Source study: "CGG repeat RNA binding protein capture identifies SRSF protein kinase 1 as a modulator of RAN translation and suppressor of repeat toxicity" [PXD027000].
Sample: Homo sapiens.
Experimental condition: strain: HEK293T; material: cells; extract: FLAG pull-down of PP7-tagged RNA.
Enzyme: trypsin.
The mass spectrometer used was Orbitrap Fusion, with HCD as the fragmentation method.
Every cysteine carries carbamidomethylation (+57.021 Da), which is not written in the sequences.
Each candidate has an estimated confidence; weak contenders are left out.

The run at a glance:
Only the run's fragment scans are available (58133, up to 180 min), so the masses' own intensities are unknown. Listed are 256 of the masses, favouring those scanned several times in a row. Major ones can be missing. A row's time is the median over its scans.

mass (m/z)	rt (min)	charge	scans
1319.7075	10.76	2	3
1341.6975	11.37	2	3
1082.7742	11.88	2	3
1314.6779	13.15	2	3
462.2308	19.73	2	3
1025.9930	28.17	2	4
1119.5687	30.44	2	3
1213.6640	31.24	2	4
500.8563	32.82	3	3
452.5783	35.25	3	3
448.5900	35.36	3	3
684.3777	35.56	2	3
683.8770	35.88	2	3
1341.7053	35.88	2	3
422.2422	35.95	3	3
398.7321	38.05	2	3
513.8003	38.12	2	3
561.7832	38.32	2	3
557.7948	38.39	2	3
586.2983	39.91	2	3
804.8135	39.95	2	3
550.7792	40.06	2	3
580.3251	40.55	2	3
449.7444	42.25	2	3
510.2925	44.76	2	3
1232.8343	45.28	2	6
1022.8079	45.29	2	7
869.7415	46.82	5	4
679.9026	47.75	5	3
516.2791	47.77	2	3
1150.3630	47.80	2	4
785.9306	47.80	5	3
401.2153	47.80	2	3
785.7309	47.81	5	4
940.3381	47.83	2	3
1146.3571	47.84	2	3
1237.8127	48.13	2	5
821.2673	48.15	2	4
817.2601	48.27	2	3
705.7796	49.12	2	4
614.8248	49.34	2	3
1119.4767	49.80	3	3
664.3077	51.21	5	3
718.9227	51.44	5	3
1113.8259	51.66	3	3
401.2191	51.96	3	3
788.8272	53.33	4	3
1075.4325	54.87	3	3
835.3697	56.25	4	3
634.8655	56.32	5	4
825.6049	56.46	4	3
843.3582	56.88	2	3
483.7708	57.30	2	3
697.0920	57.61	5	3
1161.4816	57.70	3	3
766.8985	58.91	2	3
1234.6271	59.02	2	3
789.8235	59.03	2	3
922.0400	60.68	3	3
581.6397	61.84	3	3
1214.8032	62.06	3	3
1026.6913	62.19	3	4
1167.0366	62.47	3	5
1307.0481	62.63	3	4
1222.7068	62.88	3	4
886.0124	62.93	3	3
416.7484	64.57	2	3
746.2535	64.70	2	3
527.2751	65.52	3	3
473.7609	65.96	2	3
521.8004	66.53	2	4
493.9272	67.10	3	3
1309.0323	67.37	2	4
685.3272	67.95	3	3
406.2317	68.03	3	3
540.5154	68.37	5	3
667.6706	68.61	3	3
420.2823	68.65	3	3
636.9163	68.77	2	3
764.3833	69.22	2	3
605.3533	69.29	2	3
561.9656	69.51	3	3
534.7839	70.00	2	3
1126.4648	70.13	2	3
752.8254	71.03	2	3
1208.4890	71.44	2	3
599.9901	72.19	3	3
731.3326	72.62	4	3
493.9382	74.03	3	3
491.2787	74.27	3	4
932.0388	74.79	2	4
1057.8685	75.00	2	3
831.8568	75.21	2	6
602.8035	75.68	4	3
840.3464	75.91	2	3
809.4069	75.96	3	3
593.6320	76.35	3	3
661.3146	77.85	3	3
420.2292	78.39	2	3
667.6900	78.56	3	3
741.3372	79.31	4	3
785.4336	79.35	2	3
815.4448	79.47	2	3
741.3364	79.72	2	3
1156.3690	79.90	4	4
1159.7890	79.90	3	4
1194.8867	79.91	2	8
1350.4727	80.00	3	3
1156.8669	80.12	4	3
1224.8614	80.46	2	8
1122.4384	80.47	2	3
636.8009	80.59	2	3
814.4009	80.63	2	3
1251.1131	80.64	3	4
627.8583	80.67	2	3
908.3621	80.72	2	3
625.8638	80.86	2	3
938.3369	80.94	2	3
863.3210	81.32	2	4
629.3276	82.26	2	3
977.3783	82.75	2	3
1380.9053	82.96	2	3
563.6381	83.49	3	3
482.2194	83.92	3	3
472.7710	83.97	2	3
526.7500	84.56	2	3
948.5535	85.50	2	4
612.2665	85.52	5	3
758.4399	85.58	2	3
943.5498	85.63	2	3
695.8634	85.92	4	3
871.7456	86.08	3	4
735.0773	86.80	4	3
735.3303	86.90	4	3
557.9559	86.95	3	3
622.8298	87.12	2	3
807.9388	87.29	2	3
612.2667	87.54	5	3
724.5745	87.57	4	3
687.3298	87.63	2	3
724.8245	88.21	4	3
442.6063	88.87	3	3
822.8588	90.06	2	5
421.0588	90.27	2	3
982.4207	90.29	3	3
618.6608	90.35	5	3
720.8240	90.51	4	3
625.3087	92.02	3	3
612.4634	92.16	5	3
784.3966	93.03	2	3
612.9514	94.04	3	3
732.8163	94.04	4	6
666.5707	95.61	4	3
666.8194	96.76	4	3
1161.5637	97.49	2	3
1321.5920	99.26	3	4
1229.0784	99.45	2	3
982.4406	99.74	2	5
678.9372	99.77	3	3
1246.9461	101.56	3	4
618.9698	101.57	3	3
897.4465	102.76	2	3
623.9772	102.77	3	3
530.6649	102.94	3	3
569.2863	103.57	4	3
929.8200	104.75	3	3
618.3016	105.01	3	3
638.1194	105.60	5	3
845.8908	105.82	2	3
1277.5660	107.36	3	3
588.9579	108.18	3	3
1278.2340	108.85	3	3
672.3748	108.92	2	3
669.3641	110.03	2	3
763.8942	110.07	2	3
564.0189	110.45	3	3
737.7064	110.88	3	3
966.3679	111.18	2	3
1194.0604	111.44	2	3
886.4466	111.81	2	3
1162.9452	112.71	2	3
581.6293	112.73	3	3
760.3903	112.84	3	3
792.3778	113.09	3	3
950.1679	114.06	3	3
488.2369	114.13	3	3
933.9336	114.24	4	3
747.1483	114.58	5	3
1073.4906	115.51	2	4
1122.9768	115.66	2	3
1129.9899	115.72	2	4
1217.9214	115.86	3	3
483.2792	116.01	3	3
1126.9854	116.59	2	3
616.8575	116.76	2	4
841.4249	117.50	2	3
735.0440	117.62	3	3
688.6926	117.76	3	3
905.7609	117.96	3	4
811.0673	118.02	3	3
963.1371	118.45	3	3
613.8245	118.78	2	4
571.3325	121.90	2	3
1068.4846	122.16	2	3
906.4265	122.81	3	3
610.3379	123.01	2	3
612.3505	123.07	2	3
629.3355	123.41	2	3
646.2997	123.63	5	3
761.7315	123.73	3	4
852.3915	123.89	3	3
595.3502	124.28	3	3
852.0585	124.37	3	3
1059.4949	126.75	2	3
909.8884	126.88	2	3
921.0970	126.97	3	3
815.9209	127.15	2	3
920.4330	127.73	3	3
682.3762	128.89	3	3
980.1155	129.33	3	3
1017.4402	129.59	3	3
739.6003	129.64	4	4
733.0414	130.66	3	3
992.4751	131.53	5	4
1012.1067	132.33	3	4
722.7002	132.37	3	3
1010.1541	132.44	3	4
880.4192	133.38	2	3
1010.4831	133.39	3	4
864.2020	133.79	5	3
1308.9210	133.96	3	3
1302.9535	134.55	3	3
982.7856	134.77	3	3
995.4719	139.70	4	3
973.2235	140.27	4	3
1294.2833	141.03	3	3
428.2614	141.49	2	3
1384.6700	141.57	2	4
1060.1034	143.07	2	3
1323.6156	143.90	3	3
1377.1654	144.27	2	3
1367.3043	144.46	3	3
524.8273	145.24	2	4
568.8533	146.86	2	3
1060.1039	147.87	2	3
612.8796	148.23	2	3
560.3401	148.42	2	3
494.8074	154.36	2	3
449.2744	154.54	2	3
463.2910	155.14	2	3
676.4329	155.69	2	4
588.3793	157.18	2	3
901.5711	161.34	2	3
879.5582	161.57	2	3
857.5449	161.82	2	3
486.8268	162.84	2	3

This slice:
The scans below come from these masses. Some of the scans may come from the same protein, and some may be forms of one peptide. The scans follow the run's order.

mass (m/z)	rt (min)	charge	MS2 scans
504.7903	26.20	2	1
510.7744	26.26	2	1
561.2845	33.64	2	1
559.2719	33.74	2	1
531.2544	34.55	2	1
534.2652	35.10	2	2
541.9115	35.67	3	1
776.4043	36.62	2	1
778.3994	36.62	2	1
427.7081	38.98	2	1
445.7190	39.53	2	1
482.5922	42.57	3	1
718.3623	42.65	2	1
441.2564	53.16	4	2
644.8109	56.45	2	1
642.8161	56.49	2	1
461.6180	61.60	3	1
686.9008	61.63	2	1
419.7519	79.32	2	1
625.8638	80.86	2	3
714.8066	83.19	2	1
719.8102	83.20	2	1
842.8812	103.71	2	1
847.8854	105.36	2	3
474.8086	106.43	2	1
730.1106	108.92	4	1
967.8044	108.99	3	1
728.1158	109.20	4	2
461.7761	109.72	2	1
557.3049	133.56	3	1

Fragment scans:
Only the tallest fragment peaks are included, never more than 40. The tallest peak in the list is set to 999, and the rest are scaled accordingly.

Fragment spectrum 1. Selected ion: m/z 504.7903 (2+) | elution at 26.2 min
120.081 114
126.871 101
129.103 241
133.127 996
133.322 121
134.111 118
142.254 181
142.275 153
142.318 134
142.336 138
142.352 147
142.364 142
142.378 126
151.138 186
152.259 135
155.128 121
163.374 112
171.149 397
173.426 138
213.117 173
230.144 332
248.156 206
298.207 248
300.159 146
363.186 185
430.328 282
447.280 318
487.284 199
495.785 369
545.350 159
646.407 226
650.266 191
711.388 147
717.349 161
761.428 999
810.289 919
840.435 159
Proposed peptide: DK[Label:2H(4)]DTDK[Label:2H(4)]FK[Label:2H(4)]
Conf.: 99%
Lower-ranked matches: nothing close
Source protein: Eukaryotic translation initiation factor 4H (EIF4H, Q15056)
Identified fragments: 120.08 is immonium F | 133.13 is y1-18 | 134.11 is y1-17 | 151.14 is y1 | 230.14 is b2-18 | 248.16 is b2 | 298.21 is y2 | 363.19 is b3 | 430.33 is y3 | 447.28 is y7(2+) | 495.79 is precursor-18(2+) | 545.35 is y4 | 646.41 is y5 | 711.39 is b6 | 761.43 is y6 | 840.44 is b7-18

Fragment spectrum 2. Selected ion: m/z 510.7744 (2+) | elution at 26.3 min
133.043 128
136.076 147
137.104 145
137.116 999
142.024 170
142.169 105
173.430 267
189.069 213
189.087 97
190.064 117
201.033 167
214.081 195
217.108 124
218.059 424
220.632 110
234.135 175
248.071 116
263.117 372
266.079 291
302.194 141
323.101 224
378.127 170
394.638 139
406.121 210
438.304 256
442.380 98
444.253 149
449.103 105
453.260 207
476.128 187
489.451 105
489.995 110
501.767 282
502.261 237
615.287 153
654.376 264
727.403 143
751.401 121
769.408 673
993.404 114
Proposed peptide: DK[Label:13C(6)15N(2)]DTDK[Label:13C(6)15N(2)]FK[Label:13C(6)15N(2)]
Conf.: 99%
Lower-ranked matches: nothing close
Source protein: Eukaryotic translation initiation factor 4H (EIF4H, Q15056)
Identified fragments: 137.12 is y1-18 | 234.14 is b2-18 | 302.19 is y2 | 438.30 is y3 | 444.25 is y7-18(2+) | 453.26 is y7(2+) | 501.77 is precursor-18(2+) | 502.26 is precursor-17(2+) | 654.38 is y5 | 751.40 is y6-18 | 769.41 is y6

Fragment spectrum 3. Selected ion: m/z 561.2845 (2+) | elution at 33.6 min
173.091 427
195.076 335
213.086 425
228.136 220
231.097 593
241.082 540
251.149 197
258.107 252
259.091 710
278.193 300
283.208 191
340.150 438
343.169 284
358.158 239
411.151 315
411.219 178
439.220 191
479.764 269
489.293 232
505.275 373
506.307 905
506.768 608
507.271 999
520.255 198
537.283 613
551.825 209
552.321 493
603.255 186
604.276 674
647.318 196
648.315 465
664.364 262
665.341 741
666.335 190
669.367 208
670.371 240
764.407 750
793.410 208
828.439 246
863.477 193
Proposed peptide: EEVVQK[Label:2H(4)]EQE
Conf.: 99%
Lower-ranked matches: nothing close
Source protein: Eukaryotic translation initiation factor 4H (EIF4H, Q15056)
Identified fragments: 228.14 is int VQ | 231.10 is a2 | 241.08 is b2-18 | 258.11 is y2-18 | 259.09 is b2 | 340.15 is b3-18 | 358.16 is b3 | 439.22 is b4-18 | 489.29 is int VQK[Label:2H(4)]E | 520.26 is y4-17 | 537.28 is y4 | 647.32 is y5-18 | 648.32 is y5-17 | 665.34 is y5 | 764.41 is y6 | 828.44 is b7-18 | 863.48 is y7

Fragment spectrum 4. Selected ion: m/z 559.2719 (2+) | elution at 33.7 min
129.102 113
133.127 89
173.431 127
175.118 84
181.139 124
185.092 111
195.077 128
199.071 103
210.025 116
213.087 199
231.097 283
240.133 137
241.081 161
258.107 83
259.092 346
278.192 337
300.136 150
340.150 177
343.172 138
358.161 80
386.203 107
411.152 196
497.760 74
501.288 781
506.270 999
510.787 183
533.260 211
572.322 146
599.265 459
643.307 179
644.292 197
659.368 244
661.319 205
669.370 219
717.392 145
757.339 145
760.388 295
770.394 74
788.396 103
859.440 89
Against scan 3, this peptide measures about 4.03 Da lighter. Recurring here: scan 3's b2 and b3. Shifted by that mass: that scan's y4 to 533.26, y5 to 661.32, y6 to 760.39, y7 to 859.44.
Proposed peptide: EEVVQKEQE
Conf.: 99%
Lower-ranked matches: nothing close
Source protein: Eukaryotic translation initiation factor 4H (EIF4H, Q15056)
Identified fragments: 231.10 is a2 | 241.08 is b2-18 | 258.11 is y2-18 | 259.09 is b2 | 340.15 is b3-18 | 358.16 is b3 | 386.20 is int QKE | 533.26 is y4 | 643.31 is y5-18 | 644.29 is y5-17 | 661.32 is y5 | 760.39 is y6 | 859.44 is y7

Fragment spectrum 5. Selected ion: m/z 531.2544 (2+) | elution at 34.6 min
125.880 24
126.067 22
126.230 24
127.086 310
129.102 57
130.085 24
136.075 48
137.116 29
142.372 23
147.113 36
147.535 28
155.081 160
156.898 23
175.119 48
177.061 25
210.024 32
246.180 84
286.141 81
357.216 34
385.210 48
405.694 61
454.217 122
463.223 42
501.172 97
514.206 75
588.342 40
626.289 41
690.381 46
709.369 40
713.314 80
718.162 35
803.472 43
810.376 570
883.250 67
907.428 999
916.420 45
Proposed peptide: GPPPSYGGSSR
Conf.: 99%
Lower-ranked matches: nothing close
Source protein: RNA-binding motif protein, X chromosome (RBMX, P38159) (or a close relative)
Identified fragments: 127.09 is a2 | 136.08 is immonium Y | 155.08 is b2 | 175.12 is y1 | 405.69 is y8(2+) | 454.22 is y9(2+) | 463.22 is y5 | 626.29 is y6 | 713.31 is b8 | 810.38 is y8 | 907.43 is y9

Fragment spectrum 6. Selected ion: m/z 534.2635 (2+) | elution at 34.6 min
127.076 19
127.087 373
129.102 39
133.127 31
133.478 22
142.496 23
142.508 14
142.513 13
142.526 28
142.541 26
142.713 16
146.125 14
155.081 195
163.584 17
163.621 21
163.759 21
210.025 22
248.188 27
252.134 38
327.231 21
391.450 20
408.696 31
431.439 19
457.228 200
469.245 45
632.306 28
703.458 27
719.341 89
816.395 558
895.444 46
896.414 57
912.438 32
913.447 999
Relative to scan 5, this peptide measures about 6.02 Da heavier. The peaks in common include scan 5's b2. Moved by the same mass, divided by the ion's charge: that scan's y5 to 469.25, y6 to 632.31, y8 to 816.40, y8(2+) to 408.70, y9 to 913.45.
Proposed peptide: GPPPSYGGSSR[Label:13C(6)]
Conf.: 99%
Lower-ranked matches: nothing close
Source protein: RNA-binding motif protein, X chromosome (RBMX, P38159) (or a close relative)
Identified fragments: 127.09 is a2 | 155.08 is b2 | 252.13 is b3 | 408.70 is y8(2+) | 457.23 is y9(2+) | 469.25 is y5 | 632.31 is y6 | 719.34 is y7 | 816.40 is y8 | 895.44 is y9-18 | 896.41 is y9-17 | 913.45 is y9

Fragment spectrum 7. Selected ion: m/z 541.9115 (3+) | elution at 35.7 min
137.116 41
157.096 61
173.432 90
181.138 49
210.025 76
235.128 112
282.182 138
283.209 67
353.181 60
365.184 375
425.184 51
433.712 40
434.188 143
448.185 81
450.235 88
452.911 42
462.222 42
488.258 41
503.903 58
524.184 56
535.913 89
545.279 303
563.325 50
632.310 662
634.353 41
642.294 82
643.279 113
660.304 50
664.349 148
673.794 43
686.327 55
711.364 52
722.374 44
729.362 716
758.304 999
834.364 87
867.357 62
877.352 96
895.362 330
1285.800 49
Proposed peptide: DR[Label:13C(6)]DYSDHPSGGSYR[Label:13C(6)]
Conf.: 99%
Lower-ranked matches: nothing close
Source protein: RNA-binding motif protein, X chromosome (RBMX, P38159) (or a close relative)
Identified fragments: 181.14 is y1 | 365.18 is y7(2+) | 433.71 is y8(2+) | 448.19 is b7(2+) | 488.26 is y4 | 535.91 is precursor-18(3+) | 545.28 is y5 | 632.31 is y6 | 643.28 is b5 | 673.79 is y12(2+) | 729.36 is y7 | 758.30 is b6 | 877.35 is b7-18 | 895.36 is b7

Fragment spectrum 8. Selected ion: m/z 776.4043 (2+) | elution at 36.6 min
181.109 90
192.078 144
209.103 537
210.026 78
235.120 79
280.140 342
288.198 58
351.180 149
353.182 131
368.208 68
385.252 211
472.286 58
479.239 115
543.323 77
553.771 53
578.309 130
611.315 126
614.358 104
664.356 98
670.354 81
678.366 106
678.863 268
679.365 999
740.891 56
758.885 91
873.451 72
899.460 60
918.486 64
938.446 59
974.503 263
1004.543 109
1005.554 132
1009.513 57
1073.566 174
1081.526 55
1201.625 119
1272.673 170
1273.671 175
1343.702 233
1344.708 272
Proposed peptide: AHAAQVTCVAASPHK[Label:2H(4)]
Conf.: 99%
Lower-ranked matches: nothing close
Source protein: Methylosome protein WDR77 (WDR77, Q9BQA1)
Identified fragments: 181.11 is a2 | 209.10 is b2 | 235.12 is int PH | 280.14 is b3 | 288.20 is y2 | 351.18 is b4 | 385.25 is y3 | 472.29 is y4 | 479.24 is b5 | 543.32 is y5 | 578.31 is b6 | 614.36 is y6 | 679.37 is b7 | 740.89 is y14(2+) | 873.45 is y8 | 938.45 is b9 | 974.50 is y9 | 1073.57 is y10 | 1201.63 is y11 | 1272.67 is y12 | 1273.67 is y12 M+1 | 1343.70 is y13 | 1344.71 is y13 M+1

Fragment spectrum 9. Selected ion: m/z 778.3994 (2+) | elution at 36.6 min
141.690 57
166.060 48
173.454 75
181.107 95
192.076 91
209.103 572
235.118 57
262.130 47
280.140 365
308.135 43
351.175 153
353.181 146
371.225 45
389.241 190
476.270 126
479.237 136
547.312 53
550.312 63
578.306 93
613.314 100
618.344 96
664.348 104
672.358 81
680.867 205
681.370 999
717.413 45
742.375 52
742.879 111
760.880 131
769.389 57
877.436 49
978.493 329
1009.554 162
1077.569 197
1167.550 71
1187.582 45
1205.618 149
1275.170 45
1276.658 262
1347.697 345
Relative to scan 8, the neutral mass is about 3.99 Da heavier. Recurring here: that scan's b2, b3, b4, b5 and b6. Shifted by that mass: scan 8's y3 to 389.24, y4 to 476.27, y5 to 547.31, y6 to 618.34, y8 to 877.44.
Proposed peptide: AHAAQVTCVAASPHK[Label:13C(6)15N(2)]
Conf.: 99%
Lower-ranked matches: nothing close
Source protein: Methylosome protein WDR77 (WDR77, Q9BQA1)
Identified fragments: 181.11 is a2 | 209.10 is b2 | 235.12 is int PH | 262.13 is b3-18 | 280.14 is b3 | 351.18 is b4 | 371.23 is y3-18 | 389.24 is y3 | 476.27 is y4 | 479.24 is b5 | 547.31 is y5 | 550.31 is a6 | 578.31 is b6 | 618.34 is y6 | 717.41 is y7 | 742.88 is y14(2+) | 769.39 is precursor-18(2+) | 877.44 is y8 | 978.49 is y9 | 1077.57 is y10 | 1167.55 is b12 | 1205.62 is y11 | 1276.66 is y12 | 1347.70 is y13

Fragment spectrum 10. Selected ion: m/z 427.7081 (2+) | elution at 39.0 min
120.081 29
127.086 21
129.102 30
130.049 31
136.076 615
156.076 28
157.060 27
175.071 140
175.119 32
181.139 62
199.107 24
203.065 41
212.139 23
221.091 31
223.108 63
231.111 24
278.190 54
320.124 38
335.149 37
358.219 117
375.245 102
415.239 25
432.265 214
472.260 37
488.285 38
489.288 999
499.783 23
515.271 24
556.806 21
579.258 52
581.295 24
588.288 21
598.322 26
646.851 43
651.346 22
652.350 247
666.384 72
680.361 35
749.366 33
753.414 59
Proposed peptide: DSYGGPPR[Label:13C(6)]
Conf.: 99%
Lower-ranked matches: nothing close
Source protein: RNA-binding motif protein, X chromosome (RBMX, P38159) (or a close relative)
Identified fragments: 136.08 is immonium Y | 175.07 is a2 | 181.14 is y1 | 203.07 is b2 | 221.09 is int YG | 278.19 is y2 | 358.22 is y3-17 | 375.25 is y3 | 415.24 is y4-17 | 432.27 is y4 | 472.26 is y5-17 | 489.29 is y5 | 652.35 is y6

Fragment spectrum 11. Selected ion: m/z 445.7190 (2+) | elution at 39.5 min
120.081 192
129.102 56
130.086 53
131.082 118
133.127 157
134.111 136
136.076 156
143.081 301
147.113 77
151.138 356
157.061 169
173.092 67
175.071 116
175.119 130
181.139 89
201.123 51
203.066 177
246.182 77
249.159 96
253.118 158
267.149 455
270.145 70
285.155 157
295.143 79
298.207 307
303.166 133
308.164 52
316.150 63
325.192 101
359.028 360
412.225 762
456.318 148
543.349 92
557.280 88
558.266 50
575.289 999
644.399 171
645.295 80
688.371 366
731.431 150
Proposed peptide: SDLYSSGR[Label:13C(6)]
Conf.: 99%
Lower-ranked matches: nothing close
Source protein: RNA-binding motif protein, X chromosome (RBMX, P38159)
Identified fragments: 136.08 is immonium Y | 175.07 is a2 | 181.14 is y1 | 203.07 is b2 | 308.16 is y3-17 | 316.15 is b3 | 325.19 is y3 | 412.23 is y4 | 557.28 is y5-18 | 558.27 is y5-17 | 575.29 is y5 | 688.37 is y6

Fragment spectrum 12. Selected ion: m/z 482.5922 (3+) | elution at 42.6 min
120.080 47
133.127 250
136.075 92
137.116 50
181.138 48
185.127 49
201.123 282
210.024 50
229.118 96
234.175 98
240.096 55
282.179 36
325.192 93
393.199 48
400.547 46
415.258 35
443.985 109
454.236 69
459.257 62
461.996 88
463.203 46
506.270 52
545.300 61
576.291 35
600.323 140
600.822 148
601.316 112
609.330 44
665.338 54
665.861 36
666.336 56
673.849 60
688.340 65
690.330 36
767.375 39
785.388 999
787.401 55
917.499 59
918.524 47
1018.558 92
Proposed peptide: VEQATK[Label:2H(4)]PSFESGR[Label:13C(6)]
Conf.: 99%
Lower-ranked matches: nothing close
Source protein: RNA-binding motif protein, X chromosome (RBMX, P38159)
Identified fragments: 120.08 is immonium F | 181.14 is y1 | 201.12 is a2 | 229.12 is b2 | 234.18 is int TK[Label:2H(4)] | 325.19 is y3 | 393.20 is y7(2+) | 454.24 is y4 | 459.26 is y8(2+) | 545.30 is y10(2+) | 600.32 is y11-18(2+) | 600.82 is y11-17(2+) | 609.33 is y11(2+) | 665.34 is y12-17(2+) | 673.85 is y12(2+) | 688.34 is y6 | 767.38 is y7-18 | 785.39 is y7 | 917.50 is y8 | 1018.56 is y9

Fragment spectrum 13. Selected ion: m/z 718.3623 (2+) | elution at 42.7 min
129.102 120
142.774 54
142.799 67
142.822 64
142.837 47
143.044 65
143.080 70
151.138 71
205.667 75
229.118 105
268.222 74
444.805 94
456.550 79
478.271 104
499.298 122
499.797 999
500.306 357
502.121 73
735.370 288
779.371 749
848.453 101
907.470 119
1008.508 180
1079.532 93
Relative to scan 12, this peptide measures about 10.04 Da lighter. Shared peaks include that scan's b2. Shifted by that mass: scan 12's y8 to 907.47, y9 to 1008.51.
Proposed peptide: VEQATKPSFESGR
Conf.: 90%
Lower-ranked matches: nothing close
Source protein: RNA-binding motif protein, X chromosome (RBMX, P38159)
Identified fragments: 229.12 is b2 | 779.37 is y7 | 907.47 is y8 | 1008.51 is y9 | 1079.53 is y10

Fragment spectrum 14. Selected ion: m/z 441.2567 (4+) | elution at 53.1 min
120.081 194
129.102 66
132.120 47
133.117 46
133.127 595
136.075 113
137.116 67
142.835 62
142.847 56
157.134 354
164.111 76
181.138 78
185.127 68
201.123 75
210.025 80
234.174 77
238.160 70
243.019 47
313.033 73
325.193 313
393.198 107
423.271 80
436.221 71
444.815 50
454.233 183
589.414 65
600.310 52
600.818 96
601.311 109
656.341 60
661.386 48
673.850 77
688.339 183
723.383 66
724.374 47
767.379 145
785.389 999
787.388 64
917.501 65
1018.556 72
Compared with scan 12, this peptide measures about 316.24 Da heavier. Recurring here: scan 12's y3, y4, y6, y7, y7(2+), y8, y9 and y12(2+).
Proposed peptide: AIK[Label:2H(4)]VEQATK[Label:2H(4)]PSFESGR[Label:13C(6)]
Conf.: 99%
Lower-ranked matches: nothing close
Source protein: RNA-binding motif protein, X chromosome (RBMX, P38159)
Identified fragments: 120.08 is immonium F | 157.13 is a2 | 164.11 is y1-17 | 181.14 is y1 | 185.13 is b2 | 234.17 is int TK[Label:2H(4)] | 238.16 is y2 | 325.19 is y3 | 393.20 is y7(2+) | 436.22 is y4-18 | 454.23 is y4 | 600.82 is y11-17(2+) | 601.31 is y5 | 673.85 is y12(2+) | 688.34 is y6 | 723.38 is y13(2+) | 767.38 is y7-18 | 785.39 is y7 | 917.50 is y8 | 1018.56 is y9

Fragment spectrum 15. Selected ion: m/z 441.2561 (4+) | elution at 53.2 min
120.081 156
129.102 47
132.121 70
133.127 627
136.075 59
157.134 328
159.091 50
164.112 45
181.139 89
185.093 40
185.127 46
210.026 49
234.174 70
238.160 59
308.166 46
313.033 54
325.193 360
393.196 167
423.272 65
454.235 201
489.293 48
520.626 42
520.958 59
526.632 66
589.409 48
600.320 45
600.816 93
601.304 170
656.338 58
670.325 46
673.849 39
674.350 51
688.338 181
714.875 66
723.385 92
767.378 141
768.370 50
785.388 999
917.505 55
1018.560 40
The same precursor as scan 14 and at about the same time. The peaks in common include that scan's y5, y6, y7, y7(2+), y8, y9, y12(2+) and y13(2+).
Proposed peptide: AIK[Label:2H(4)]VEQATK[Label:2H(4)]PSFESGR[Label:13C(6)]
Conf.: 99%
Lower-ranked matches: nothing close
Source protein: RNA-binding motif protein, X chromosome (RBMX, P38159)
Identified fragments: 120.08 is immonium F | 157.13 is a2 | 164.11 is y1-17 | 181.14 is y1 | 185.09 is int PS | 185.13 is b2 | 234.17 is int TK[Label:2H(4)] | 238.16 is y2 | 308.17 is y3-17 | 325.19 is y3 | 393.20 is y7(2+) | 454.24 is y4 | 489.29 is int K[Label:2H(4)]VEQ | 526.63 is y14(3+) | 600.32 is y11-18(2+) | 600.82 is y11-17(2+) | 601.30 is y5 | 670.33 is y6-18 | 673.85 is y12(2+) | 674.35 is y12(2+) M+1 | 688.34 is y6 | 714.88 is y13-17(2+) | 723.39 is y13(2+) | 767.38 is y7-18 | 768.37 is y7-17 | 785.39 is y7 | 917.51 is y8 | 1018.56 is y9

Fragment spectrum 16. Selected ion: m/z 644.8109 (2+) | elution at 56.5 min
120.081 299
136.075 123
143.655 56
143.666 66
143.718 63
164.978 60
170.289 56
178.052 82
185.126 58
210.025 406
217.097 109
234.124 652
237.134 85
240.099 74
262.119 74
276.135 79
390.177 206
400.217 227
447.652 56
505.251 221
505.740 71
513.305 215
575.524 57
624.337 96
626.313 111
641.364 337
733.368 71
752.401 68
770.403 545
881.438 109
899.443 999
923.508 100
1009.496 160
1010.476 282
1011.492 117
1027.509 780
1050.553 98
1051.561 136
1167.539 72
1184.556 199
Proposed peptide: NFQEEQINTR[Label:13C(6)15N(4)]
Conf.: 99%
Lower-ranked matches: nothing close
Source protein: DnaJ homolog subfamily C member 10 (DNAJC10, Q8IXB1)
Identified fragments: 120.08 is immonium F | 185.13 is y1 | 234.12 is a2 | 262.12 is b2 | 276.14 is int FQ | 390.18 is b3 | 400.22 is y3 | 505.25 is y8-18(2+) | 505.74 is y8-17(2+) | 513.31 is y4 | 624.34 is y5-17 | 641.36 is y5 | 752.40 is y6-18 | 770.40 is y6 | 881.44 is y7-18 | 899.44 is y7 | 1009.50 is y8-18 | 1010.48 is y8-17 | 1027.51 is y8

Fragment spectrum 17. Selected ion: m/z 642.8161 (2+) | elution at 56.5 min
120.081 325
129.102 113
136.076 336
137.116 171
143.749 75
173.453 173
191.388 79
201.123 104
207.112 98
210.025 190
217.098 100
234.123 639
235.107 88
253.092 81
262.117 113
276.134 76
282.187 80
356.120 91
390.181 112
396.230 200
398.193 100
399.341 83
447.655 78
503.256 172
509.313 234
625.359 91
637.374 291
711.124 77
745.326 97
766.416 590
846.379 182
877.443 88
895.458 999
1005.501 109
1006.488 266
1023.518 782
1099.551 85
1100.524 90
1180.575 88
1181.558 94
Compared with scan 16, the neutral mass is about 3.99 Da lighter. Shared peaks include scan 16's b2 and b3. Shifted by that mass: that scan's y3 to 396.23, y4 to 509.31, y5 to 637.37, y6 to 766.42, y7 to 895.46.
Proposed peptide: NFQEEQINTR[Label:13C(6)]
Conf.: 99%
Lower-ranked matches: nothing close
Source protein: DnaJ homolog subfamily C member 10 (DNAJC10, Q8IXB1)
Identified fragments: 120.08 is immonium F | 234.12 is a2 | 262.12 is b2 | 276.13 is int FQ | 282.19 is y2 | 390.18 is b3 | 396.23 is y3 | 503.26 is y8-18(2+) | 509.31 is y4 | 637.37 is y5 | 766.42 is y6 | 877.44 is y7-18 | 895.46 is y7 | 1005.50 is y8-18 | 1006.49 is y8-17 | 1023.52 is y8

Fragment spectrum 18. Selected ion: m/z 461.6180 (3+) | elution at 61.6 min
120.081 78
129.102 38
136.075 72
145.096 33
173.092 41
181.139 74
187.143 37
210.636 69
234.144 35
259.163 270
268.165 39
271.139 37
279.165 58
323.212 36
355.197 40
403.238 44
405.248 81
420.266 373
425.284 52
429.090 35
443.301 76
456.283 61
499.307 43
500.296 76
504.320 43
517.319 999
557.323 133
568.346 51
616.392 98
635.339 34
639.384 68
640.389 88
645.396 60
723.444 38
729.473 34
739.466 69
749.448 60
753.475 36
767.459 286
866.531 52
Proposed peptide: K[Label:2H(4)]ETPPPLVPPAAR[Label:13C(6)]
Conf.: 99%
Lower-ranked matches: nothing close
Source protein: Methylosome protein WDR77 (WDR77, Q9BQA1)
Identified fragments: 181.14 is y1 | 210.64 is y4(2+) | 259.16 is y5(2+) | 279.17 is b5(2+) | 323.21 is y3 | 403.24 is y4-17 | 405.25 is y8-17(2+) | 420.27 is y4 | 500.30 is y5-17 | 504.32 is int PPPLV | 517.32 is y5 | 557.32 is b5 | 616.39 is y6 | 729.47 is y7 | 739.47 is a7 | 749.45 is b7-18 | 767.46 is b7 | 866.53 is b8

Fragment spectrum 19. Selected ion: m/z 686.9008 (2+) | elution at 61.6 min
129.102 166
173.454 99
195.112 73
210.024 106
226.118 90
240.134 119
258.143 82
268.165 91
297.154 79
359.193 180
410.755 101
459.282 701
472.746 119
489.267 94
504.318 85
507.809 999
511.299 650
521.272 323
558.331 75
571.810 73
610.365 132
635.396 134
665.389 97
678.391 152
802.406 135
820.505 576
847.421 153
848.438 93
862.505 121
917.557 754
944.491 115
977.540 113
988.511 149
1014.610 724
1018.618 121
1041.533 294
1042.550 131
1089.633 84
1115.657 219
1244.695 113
Proposed peptide: KETPPPLVPPAAR
Conf.: 99%
Lower-ranked matches: nothing close
Source protein: Methylosome protein WDR77 (WDR77, Q9BQA1)
Identified fragments: 195.11 is int PP | 240.13 is b2-18 | 258.14 is b2 | 359.19 is b3 | 410.76 is y8(2+) | 459.28 is y9(2+) | 504.32 is int PPPLV | 507.81 is y10(2+) | 511.30 is y5 | 558.33 is y11(2+) | 610.37 is y6 | 678.39 is precursor-17(2+) | 820.51 is y8 | 862.51 is b8 | 917.56 is y9 | 1014.61 is y10 | 1115.66 is y11 | 1244.70 is y12

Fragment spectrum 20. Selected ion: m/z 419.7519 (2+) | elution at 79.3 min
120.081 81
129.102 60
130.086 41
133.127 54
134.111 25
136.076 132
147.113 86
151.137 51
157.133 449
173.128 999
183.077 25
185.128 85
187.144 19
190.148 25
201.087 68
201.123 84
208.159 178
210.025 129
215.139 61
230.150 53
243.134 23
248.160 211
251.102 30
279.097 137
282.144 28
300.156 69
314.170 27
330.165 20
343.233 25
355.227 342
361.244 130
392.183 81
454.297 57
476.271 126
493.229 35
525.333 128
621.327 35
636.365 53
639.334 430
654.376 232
Proposed peptide: ALEAVFGK[Label:2H(4)]
Conf.: 99%
Lower-ranked matches: nothing close
Source protein: RNA-binding motif protein, X chromosome (RBMX, P38159)
Identified fragments: 120.08 is immonium F | 133.13 is y1-18 | 134.11 is y1-17 | 151.14 is y1 | 157.13 is a2 | 185.13 is b2 | 190.15 is y2-18 | 208.16 is y2 | 282.14 is int EAV-18 | 300.16 is int EAV | 314.17 is b3 | 355.23 is y3 | 454.30 is y4 | 525.33 is y5 | 636.37 is y6-18 | 654.38 is y6

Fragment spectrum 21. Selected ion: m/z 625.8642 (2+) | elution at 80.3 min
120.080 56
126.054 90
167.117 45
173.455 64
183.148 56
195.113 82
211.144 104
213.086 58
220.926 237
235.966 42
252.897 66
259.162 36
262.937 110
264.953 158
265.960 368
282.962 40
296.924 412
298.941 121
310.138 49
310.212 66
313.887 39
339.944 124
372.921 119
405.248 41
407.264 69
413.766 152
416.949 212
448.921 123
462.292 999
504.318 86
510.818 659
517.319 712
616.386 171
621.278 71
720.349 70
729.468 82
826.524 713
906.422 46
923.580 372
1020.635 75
Against scan 18, the neutral mass is about 132.12 Da lighter. Shared peaks include scan 18's y5, y6 and y7.
Proposed peptide: ETPPPLVPPAAR[Label:13C(6)]
Conf.: 99%
Lower-ranked matches: nothing close
Source protein: Methylosome protein WDR77 (WDR77, Q9BQA1)
Identified fragments: 167.12 is int PP-28 | 183.15 is int PL-28 | 195.11 is int PP | 211.14 is int PL | 213.09 is b2-18 | 310.14 is b3-18 | 310.21 is int PLV | 405.25 is int PPPL | 407.26 is int PPLV | 413.77 is y8(2+) | 462.29 is y9(2+) | 504.32 is int PPPLV | 510.82 is y10(2+) | 517.32 is y5 | 616.39 is y6 | 729.47 is y7 | 826.52 is y8 | 923.58 is y9 | 1020.64 is y10

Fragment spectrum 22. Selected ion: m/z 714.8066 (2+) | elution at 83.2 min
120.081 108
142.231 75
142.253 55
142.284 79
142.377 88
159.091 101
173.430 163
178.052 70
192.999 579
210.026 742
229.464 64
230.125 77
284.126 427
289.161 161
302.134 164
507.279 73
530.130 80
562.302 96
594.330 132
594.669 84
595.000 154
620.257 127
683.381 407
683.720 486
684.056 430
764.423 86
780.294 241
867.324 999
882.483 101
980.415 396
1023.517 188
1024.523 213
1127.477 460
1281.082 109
Proposed peptide: DSVFLSCSEDNR
Conf.: 99%
Lower-ranked matches: nothing close
Source protein: Methylosome protein WDR77 (WDR77, Q9BQA1)
Identified fragments: 120.08 is immonium F | 284.13 is b3-18 | 289.16 is y2 | 302.13 is b3 | 620.26 is y5 | 780.29 is y6 | 867.32 is y7 | 980.42 is y8 | 1127.48 is y9

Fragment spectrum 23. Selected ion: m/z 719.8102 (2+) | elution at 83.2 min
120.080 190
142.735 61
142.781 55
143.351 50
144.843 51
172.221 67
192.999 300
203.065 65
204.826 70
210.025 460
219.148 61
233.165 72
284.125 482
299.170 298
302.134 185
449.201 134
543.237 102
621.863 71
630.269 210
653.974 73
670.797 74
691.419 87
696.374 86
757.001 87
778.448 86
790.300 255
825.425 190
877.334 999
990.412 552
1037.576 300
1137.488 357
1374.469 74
Relative to scan 22, this peptide measures about 10.01 Da heavier. Recurring here: that scan's b3. Moved by the same mass: scan 22's y2 to 299.17, y5 to 630.27, y6 to 790.30, y7 to 877.33, y8 to 990.41.
Proposed peptide: DSVFLSCSEDNR[Label:13C(6)15N(4)]
Conf.: 99%
Lower-ranked matches: nothing close
Source protein: Methylosome protein WDR77 (WDR77, Q9BQA1)
Identified fragments: 120.08 is immonium F | 203.07 is b2 | 284.13 is b3-18 | 299.17 is y2 | 302.13 is b3 | 449.20 is b4 | 543.24 is y4 | 630.27 is y5 | 790.30 is y6 | 877.33 is y7 | 990.41 is y8 | 1137.49 is y9

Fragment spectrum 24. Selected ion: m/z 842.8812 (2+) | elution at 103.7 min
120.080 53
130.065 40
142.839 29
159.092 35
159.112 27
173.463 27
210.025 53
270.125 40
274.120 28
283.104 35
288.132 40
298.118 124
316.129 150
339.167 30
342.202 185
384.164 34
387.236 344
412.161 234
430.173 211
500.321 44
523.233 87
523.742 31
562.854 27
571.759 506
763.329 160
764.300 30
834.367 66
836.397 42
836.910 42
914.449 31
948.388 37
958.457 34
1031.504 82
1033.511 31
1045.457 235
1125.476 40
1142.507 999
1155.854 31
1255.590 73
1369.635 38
Proposed peptide: EWNLPPNAPACMER
Conf.: 99%
Lower-ranked matches: nothing close
Source protein: Methylosome protein WDR77 (WDR77, Q9BQA1)
Identified fragments: 159.09 is immonium W | 288.13 is a2 | 298.12 is b2-18 | 316.13 is b2 | 412.16 is b3-18 | 430.17 is b3 | 523.23 is y9(2+) | 571.76 is y10(2+) | 763.33 is y6 | 834.37 is y7 | 1045.46 is y9 | 1125.48 is y10-17 | 1142.51 is y10 | 1255.59 is y11 | 1369.64 is y12

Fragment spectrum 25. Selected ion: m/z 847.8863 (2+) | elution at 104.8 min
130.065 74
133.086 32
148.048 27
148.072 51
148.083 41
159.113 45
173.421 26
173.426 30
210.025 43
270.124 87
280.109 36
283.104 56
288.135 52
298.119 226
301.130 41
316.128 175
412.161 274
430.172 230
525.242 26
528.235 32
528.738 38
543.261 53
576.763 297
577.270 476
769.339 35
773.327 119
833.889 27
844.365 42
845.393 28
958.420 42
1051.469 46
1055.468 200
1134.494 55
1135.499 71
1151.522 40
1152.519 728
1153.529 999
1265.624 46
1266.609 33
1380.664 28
Relative to scan 24, this peptide measures about 10.01 Da heavier. Recurring here: that scan's b2 and b3. Shifted by that mass, divided by the ion's charge: that scan's y6 to 773.33, y7 to 844.37, y9 to 1055.47, y9(2+) to 528.24, y10 to 1152.52.
Proposed peptide: EWNLPPNAPACMER[Label:13C(6)15N(4)]
Conf.: 99%
Lower-ranked matches: nothing close
Source protein: Methylosome protein WDR77 (WDR77, Q9BQA1)
Identified fragments: 288.14 is a2 | 298.12 is b2-18 | 301.13 is int WN | 316.13 is b2 | 412.16 is b3-18 | 430.17 is b3 | 525.24 is b4-18 | 528.24 is y9(2+) | 528.74 is y9(2+) M+1 | 543.26 is b4 | 576.76 is y10(2+) | 773.33 is y6 | 844.37 is y7 | 958.42 is y8 | 1055.47 is y9 | 1134.49 is y10-18 | 1135.50 is y10-17 | 1152.52 is y10 | 1153.53 is y10 M+1 | 1265.62 is y11

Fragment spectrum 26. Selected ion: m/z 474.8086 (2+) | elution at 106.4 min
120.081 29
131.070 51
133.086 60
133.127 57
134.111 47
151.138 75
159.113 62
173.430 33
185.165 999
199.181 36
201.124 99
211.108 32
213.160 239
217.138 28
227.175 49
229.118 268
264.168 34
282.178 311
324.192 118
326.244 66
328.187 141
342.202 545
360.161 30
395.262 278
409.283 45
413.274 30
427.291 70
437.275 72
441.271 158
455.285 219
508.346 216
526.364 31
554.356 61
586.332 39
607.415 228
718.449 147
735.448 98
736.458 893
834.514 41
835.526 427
Proposed peptide: IVEVLLMK[Label:2H(4)]
Conf.: 99%
Lower-ranked matches: nothing close
Source protein: RNA-binding motif protein, X chromosome (RBMX, P38159) (or a close relative)
Identified fragments: 133.13 is y1-18 | 134.11 is y1-17 | 151.14 is y1 | 185.17 is a2 | 199.18 is int LL-28 | 201.12 is int VE-28 | 211.11 is int VE-18 | 213.16 is b2 | 227.18 is int LL | 229.12 is int VE | 264.17 is y2-18 | 282.18 is y2 | 324.19 is b3-18 | 326.24 is int VLL | 328.19 is int VEV | 342.20 is b3 | 395.26 is y3 | 413.27 is a4 | 441.27 is b4 | 455.29 is int EVLL | 508.35 is y4 | 554.36 is b5 | 607.42 is y5 | 718.45 is y6-18 | 736.46 is y6 | 835.53 is y7

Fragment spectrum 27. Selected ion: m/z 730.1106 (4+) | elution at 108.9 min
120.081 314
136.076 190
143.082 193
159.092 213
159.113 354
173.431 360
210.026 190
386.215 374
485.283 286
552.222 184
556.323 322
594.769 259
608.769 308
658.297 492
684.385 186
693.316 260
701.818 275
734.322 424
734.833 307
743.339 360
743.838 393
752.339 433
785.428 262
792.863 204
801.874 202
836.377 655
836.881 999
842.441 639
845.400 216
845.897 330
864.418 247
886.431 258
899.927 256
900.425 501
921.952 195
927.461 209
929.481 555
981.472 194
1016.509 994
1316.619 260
Proposed peptide: FCK[Label:13C(6)15N(2)]YEHDDIVSTVSVLSSGTQAVSGSK[Label:13C(6)15N(2)]
Conf.: 99%
Lower-ranked matches: nothing close
Source protein: Methylosome protein WDR77 (WDR77, Q9BQA1)
Identified fragments: 120.08 is immonium F | 136.08 is immonium Y | 386.22 is y4 | 485.28 is y5 | 552.22 is b8(2+) | 556.32 is y6 | 608.77 is b9(2+) | 658.30 is b10(2+) | 684.39 is y7 | 701.82 is b11(2+) | 743.34 is b12-18(2+) | 743.84 is b12-17(2+) | 752.34 is b12(2+) | 785.43 is y8 | 792.86 is b13-18(2+) | 801.87 is b13(2+) | 836.38 is b14-18(2+) | 836.88 is b14-17(2+) | 842.44 is y9 | 845.40 is b14(2+) | 845.90 is b14(2+) M+1 | 929.48 is y10 | 1016.51 is y11

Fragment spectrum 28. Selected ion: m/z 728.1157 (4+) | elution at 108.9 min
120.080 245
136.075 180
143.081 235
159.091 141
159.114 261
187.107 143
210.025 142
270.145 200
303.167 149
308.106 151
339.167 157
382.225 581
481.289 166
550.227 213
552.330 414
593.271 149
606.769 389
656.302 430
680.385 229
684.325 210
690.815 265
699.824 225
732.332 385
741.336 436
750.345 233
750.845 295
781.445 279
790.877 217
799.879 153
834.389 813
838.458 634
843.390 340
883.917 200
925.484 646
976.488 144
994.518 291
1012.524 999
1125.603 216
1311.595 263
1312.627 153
Proposed peptide: FCK[Label:2H(4)]YEHDDIVSTVSVLSSGTQAVSGSK[Label:2H(4)]
Conf.: 99%
Lower-ranked matches: nothing close
Source protein: Methylosome protein WDR77 (WDR77, Q9BQA1)
Identified fragments: 120.08 is immonium F | 136.08 is immonium Y | 159.11 is int VS-28 | 187.11 is int VS | 308.11 is b2 | 382.23 is y4 | 481.29 is y5 | 550.23 is b8(2+) | 552.33 is y6 | 606.77 is b9(2+) | 656.30 is b10(2+) | 680.39 is y7 | 690.82 is b11-18(2+) | 699.82 is b11(2+) | 732.33 is b5 | 741.34 is b12-18(2+) | 750.35 is b12(2+) | 750.85 is b12(2+) M+1 | 781.45 is y8 | 790.88 is b13-18(2+) | 799.88 is b13(2+) | 834.39 is b14-18(2+) | 838.46 is y9 | 843.39 is b14(2+) | 883.92 is b15-18(2+) | 925.48 is y10 | 994.52 is y11-18 | 1012.52 is y11 | 1125.60 is y12 | 1311.60 is b10

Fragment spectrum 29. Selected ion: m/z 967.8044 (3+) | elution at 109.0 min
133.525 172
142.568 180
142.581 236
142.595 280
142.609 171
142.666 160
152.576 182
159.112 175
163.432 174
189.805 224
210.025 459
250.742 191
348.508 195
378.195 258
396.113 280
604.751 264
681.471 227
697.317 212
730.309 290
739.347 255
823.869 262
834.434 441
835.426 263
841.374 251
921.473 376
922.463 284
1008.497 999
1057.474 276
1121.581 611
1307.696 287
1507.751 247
Proposed peptide: FCKYEHDDIVSTVSVLSSGTQAVSGSK
Conf.: 90%
Lower-ranked matches: nothing close
Source protein: Methylosome protein WDR77 (WDR77, Q9BQA1)
Identified fragments: 378.20 is y4 | 604.75 is b9(2+) | 834.43 is y9 | 841.37 is b14(2+) | 921.47 is y10 | 1008.50 is y11 | 1121.58 is y12 | 1307.70 is y14

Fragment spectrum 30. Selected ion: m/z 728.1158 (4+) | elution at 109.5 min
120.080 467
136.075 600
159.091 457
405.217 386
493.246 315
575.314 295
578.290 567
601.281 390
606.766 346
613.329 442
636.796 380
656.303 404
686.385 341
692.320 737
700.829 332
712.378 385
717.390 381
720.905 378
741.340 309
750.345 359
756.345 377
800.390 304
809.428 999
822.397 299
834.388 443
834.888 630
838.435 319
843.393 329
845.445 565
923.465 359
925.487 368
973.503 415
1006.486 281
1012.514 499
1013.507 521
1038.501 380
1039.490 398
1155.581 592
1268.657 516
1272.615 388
Same precursor as scan 28. Shared peaks include scan 28's b9(2+), b10(2+), b12(2+), b14(2+), y10 and y11.
Proposed peptide: FCK[Label:2H(4)]YEHDDIVSTVSVLSSGTQAVSGSK[Label:2H(4)]
Conf.: 60%
Lower-ranked matches: nothing close
Source protein: Methylosome protein WDR77 (WDR77, Q9BQA1), if the peptide is right
Identified fragments: 120.08 is immonium F | 136.08 is immonium Y | 606.77 is b9(2+) | 656.30 is b10(2+) | 741.34 is b12-18(2+) | 750.35 is b12(2+) | 834.39 is b14-18(2+) | 834.89 is b14-17(2+) | 843.39 is b14(2+) | 925.49 is y10 | 1012.51 is y11

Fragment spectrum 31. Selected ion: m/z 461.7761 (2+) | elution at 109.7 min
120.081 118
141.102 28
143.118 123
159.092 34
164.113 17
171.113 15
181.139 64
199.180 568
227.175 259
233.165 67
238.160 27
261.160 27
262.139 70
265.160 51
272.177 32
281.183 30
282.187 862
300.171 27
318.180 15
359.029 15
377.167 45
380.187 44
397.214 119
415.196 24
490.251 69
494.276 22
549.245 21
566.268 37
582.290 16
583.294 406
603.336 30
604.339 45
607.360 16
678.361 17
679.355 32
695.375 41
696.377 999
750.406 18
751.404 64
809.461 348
Proposed peptide: ILLWDTR[Label:13C(6)]
Conf.: 99%
Lower-ranked matches: nothing close
Source protein: Methylosome protein WDR77 (WDR77, Q9BQA1) (or a close relative)
Identified fragments: 159.09 is immonium W | 164.11 is y1-17 | 181.14 is y1 | 199.18 is a2 | 227.18 is b2 | 265.16 is y2-17 | 272.18 is int LW-28 | 282.19 is y2 | 300.17 is int LW | 380.19 is y3-17 | 397.21 is y3 | 415.20 is int LWD | 566.27 is y4-17 | 583.29 is y4 | 678.36 is y5-18 | 679.36 is y5-17 | 696.38 is y5 | 809.46 is y6

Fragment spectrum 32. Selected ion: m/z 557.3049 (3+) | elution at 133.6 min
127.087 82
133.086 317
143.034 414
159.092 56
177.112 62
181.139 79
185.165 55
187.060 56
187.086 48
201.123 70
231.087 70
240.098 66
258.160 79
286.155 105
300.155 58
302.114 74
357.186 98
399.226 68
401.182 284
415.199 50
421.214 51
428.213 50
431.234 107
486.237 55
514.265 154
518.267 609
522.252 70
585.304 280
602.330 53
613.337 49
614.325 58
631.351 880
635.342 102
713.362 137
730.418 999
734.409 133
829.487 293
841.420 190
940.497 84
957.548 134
Proposed peptide: VWDLAQQVVLSSYR[Label:13C(6)]
Conf.: 99%
Lower-ranked matches: nothing close
Source protein: Methylosome protein WDR77 (WDR77, Q9BQA1)
Identified fragments: 159.09 is immonium W | 181.14 is y1 | 201.12 is int LS | 258.16 is a2 | 286.16 is b2 | 300.16 is int DLA | 302.11 is int WD | 401.18 is b3 | 415.20 is int WDL | 428.21 is int DLAQ | 431.23 is y3 | 486.24 is int WDLA | 514.27 is b4 | 518.27 is y4 | 585.30 is b5 | 613.34 is y5-18 | 614.33 is y5-17 | 631.35 is y5 | 713.36 is b6 | 730.42 is y6 | 829.49 is y7 | 841.42 is b7 | 940.50 is b8 | 957.55 is y8

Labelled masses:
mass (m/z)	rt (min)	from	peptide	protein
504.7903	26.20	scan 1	DK[Label:2H(4)]DTDK[Label:2H(4)]FK[Label:2H(4)]	EIF4H
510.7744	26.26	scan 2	DK[Label:13C(6)15N(2)]DTDK[Label:13C(6)15N(2)]FK[Label:13C(6)15N(2)]	EIF4H
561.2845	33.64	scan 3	EEVVQK[Label:2H(4)]EQE	EIF4H
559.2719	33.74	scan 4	EEVVQKEQE	EIF4H
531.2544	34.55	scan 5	GPPPSYGGSSR	RBMX (or a close relative)
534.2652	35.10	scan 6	GPPPSYGGSSR[Label:13C(6)]	RBMX (or a close relative)
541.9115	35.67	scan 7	DR[Label:13C(6)]DYSDHPSGGSYR[Label:13C(6)]	RBMX (or a close relative)
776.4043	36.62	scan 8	AHAAQVTCVAASPHK[Label:2H(4)]	WDR77
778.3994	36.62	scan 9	AHAAQVTCVAASPHK[Label:13C(6)15N(2)]	WDR77
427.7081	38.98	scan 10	DSYGGPPR[Label:13C(6)]	RBMX (or a close relative)
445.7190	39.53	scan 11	SDLYSSGR[Label:13C(6)]	RBMX
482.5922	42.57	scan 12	VEQATK[Label:2H(4)]PSFESGR[Label:13C(6)]	RBMX
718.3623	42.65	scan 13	VEQATKPSFESGR	RBMX
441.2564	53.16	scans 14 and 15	AIK[Label:2H(4)]VEQATK[Label:2H(4)]PSFESGR[Label:13C(6)]	RBMX
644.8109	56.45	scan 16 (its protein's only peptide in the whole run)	NFQEEQINTR[Label:13C(6)15N(4)]	DNAJC10 (rests on one peptide)
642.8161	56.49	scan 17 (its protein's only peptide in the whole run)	NFQEEQINTR[Label:13C(6)]	DNAJC10 (rests on one peptide)
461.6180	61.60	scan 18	K[Label:2H(4)]ETPPPLVPPAAR[Label:13C(6)]	WDR77
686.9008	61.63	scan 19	KETPPPLVPPAAR	WDR77
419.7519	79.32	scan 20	ALEAVFGK[Label:2H(4)]	RBMX
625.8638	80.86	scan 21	ETPPPLVPPAAR[Label:13C(6)]	WDR77
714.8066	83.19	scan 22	DSVFLSCSEDNR	WDR77
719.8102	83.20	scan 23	DSVFLSCSEDNR[Label:13C(6)15N(4)]	WDR77
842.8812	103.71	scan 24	EWNLPPNAPACMER	WDR77
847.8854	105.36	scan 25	EWNLPPNAPACMER[Label:13C(6)15N(4)]	WDR77
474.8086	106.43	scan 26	IVEVLLMK[Label:2H(4)]	RBMX (or a close relative)
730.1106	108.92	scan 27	FCK[Label:13C(6)15N(2)]YEHDDIVSTVSVLSSGTQAVSGSK[Label:13C(6)15N(2)]	WDR77
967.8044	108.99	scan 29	FCKYEHDDIVSTVSVLSSGTQAVSGSK	WDR77
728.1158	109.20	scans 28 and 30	FCK[Label:2H(4)]YEHDDIVSTVSVLSSGTQAVSGSK[Label:2H(4)]	WDR77
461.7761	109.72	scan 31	ILLWDTR[Label:13C(6)]	WDR77 (or a close relative)
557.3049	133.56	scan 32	VWDLAQQVVLSSYR[Label:13C(6)]	WDR77

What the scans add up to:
- Scans 1, 2, 3 and 4: 2 peptides of Eukaryotic translation initiation factor 4H (EIF4H, Q15056). These scans cover residues 75-82 and 240-248 of its 248 residues.
- Scans 5, 6, 7, 10, 11, 12, 13, 14, 15, 20 and 26: 8 peptides of RNA-binding motif protein, X chromosome (RBMX, P38159). These scans cover residues 23-30, 34-41, 78-93, 188-195, 269-282, 299-309 and 332-339 of its 391 residues. 4 of the peptides could also come from a close relative.
- Scans 8, 9, 18, 19, 21, 22, 23, 24, 25, 27, 28, 29, 31 and 32: 8 peptides of Methylosome protein WDR77 (WDR77, Q9BQA1). These scans cover residues 3-29, 119-145 and 151-198 of its 342 residues. 1 of the peptides could also come from a close relative. Scan 30 may belong here too.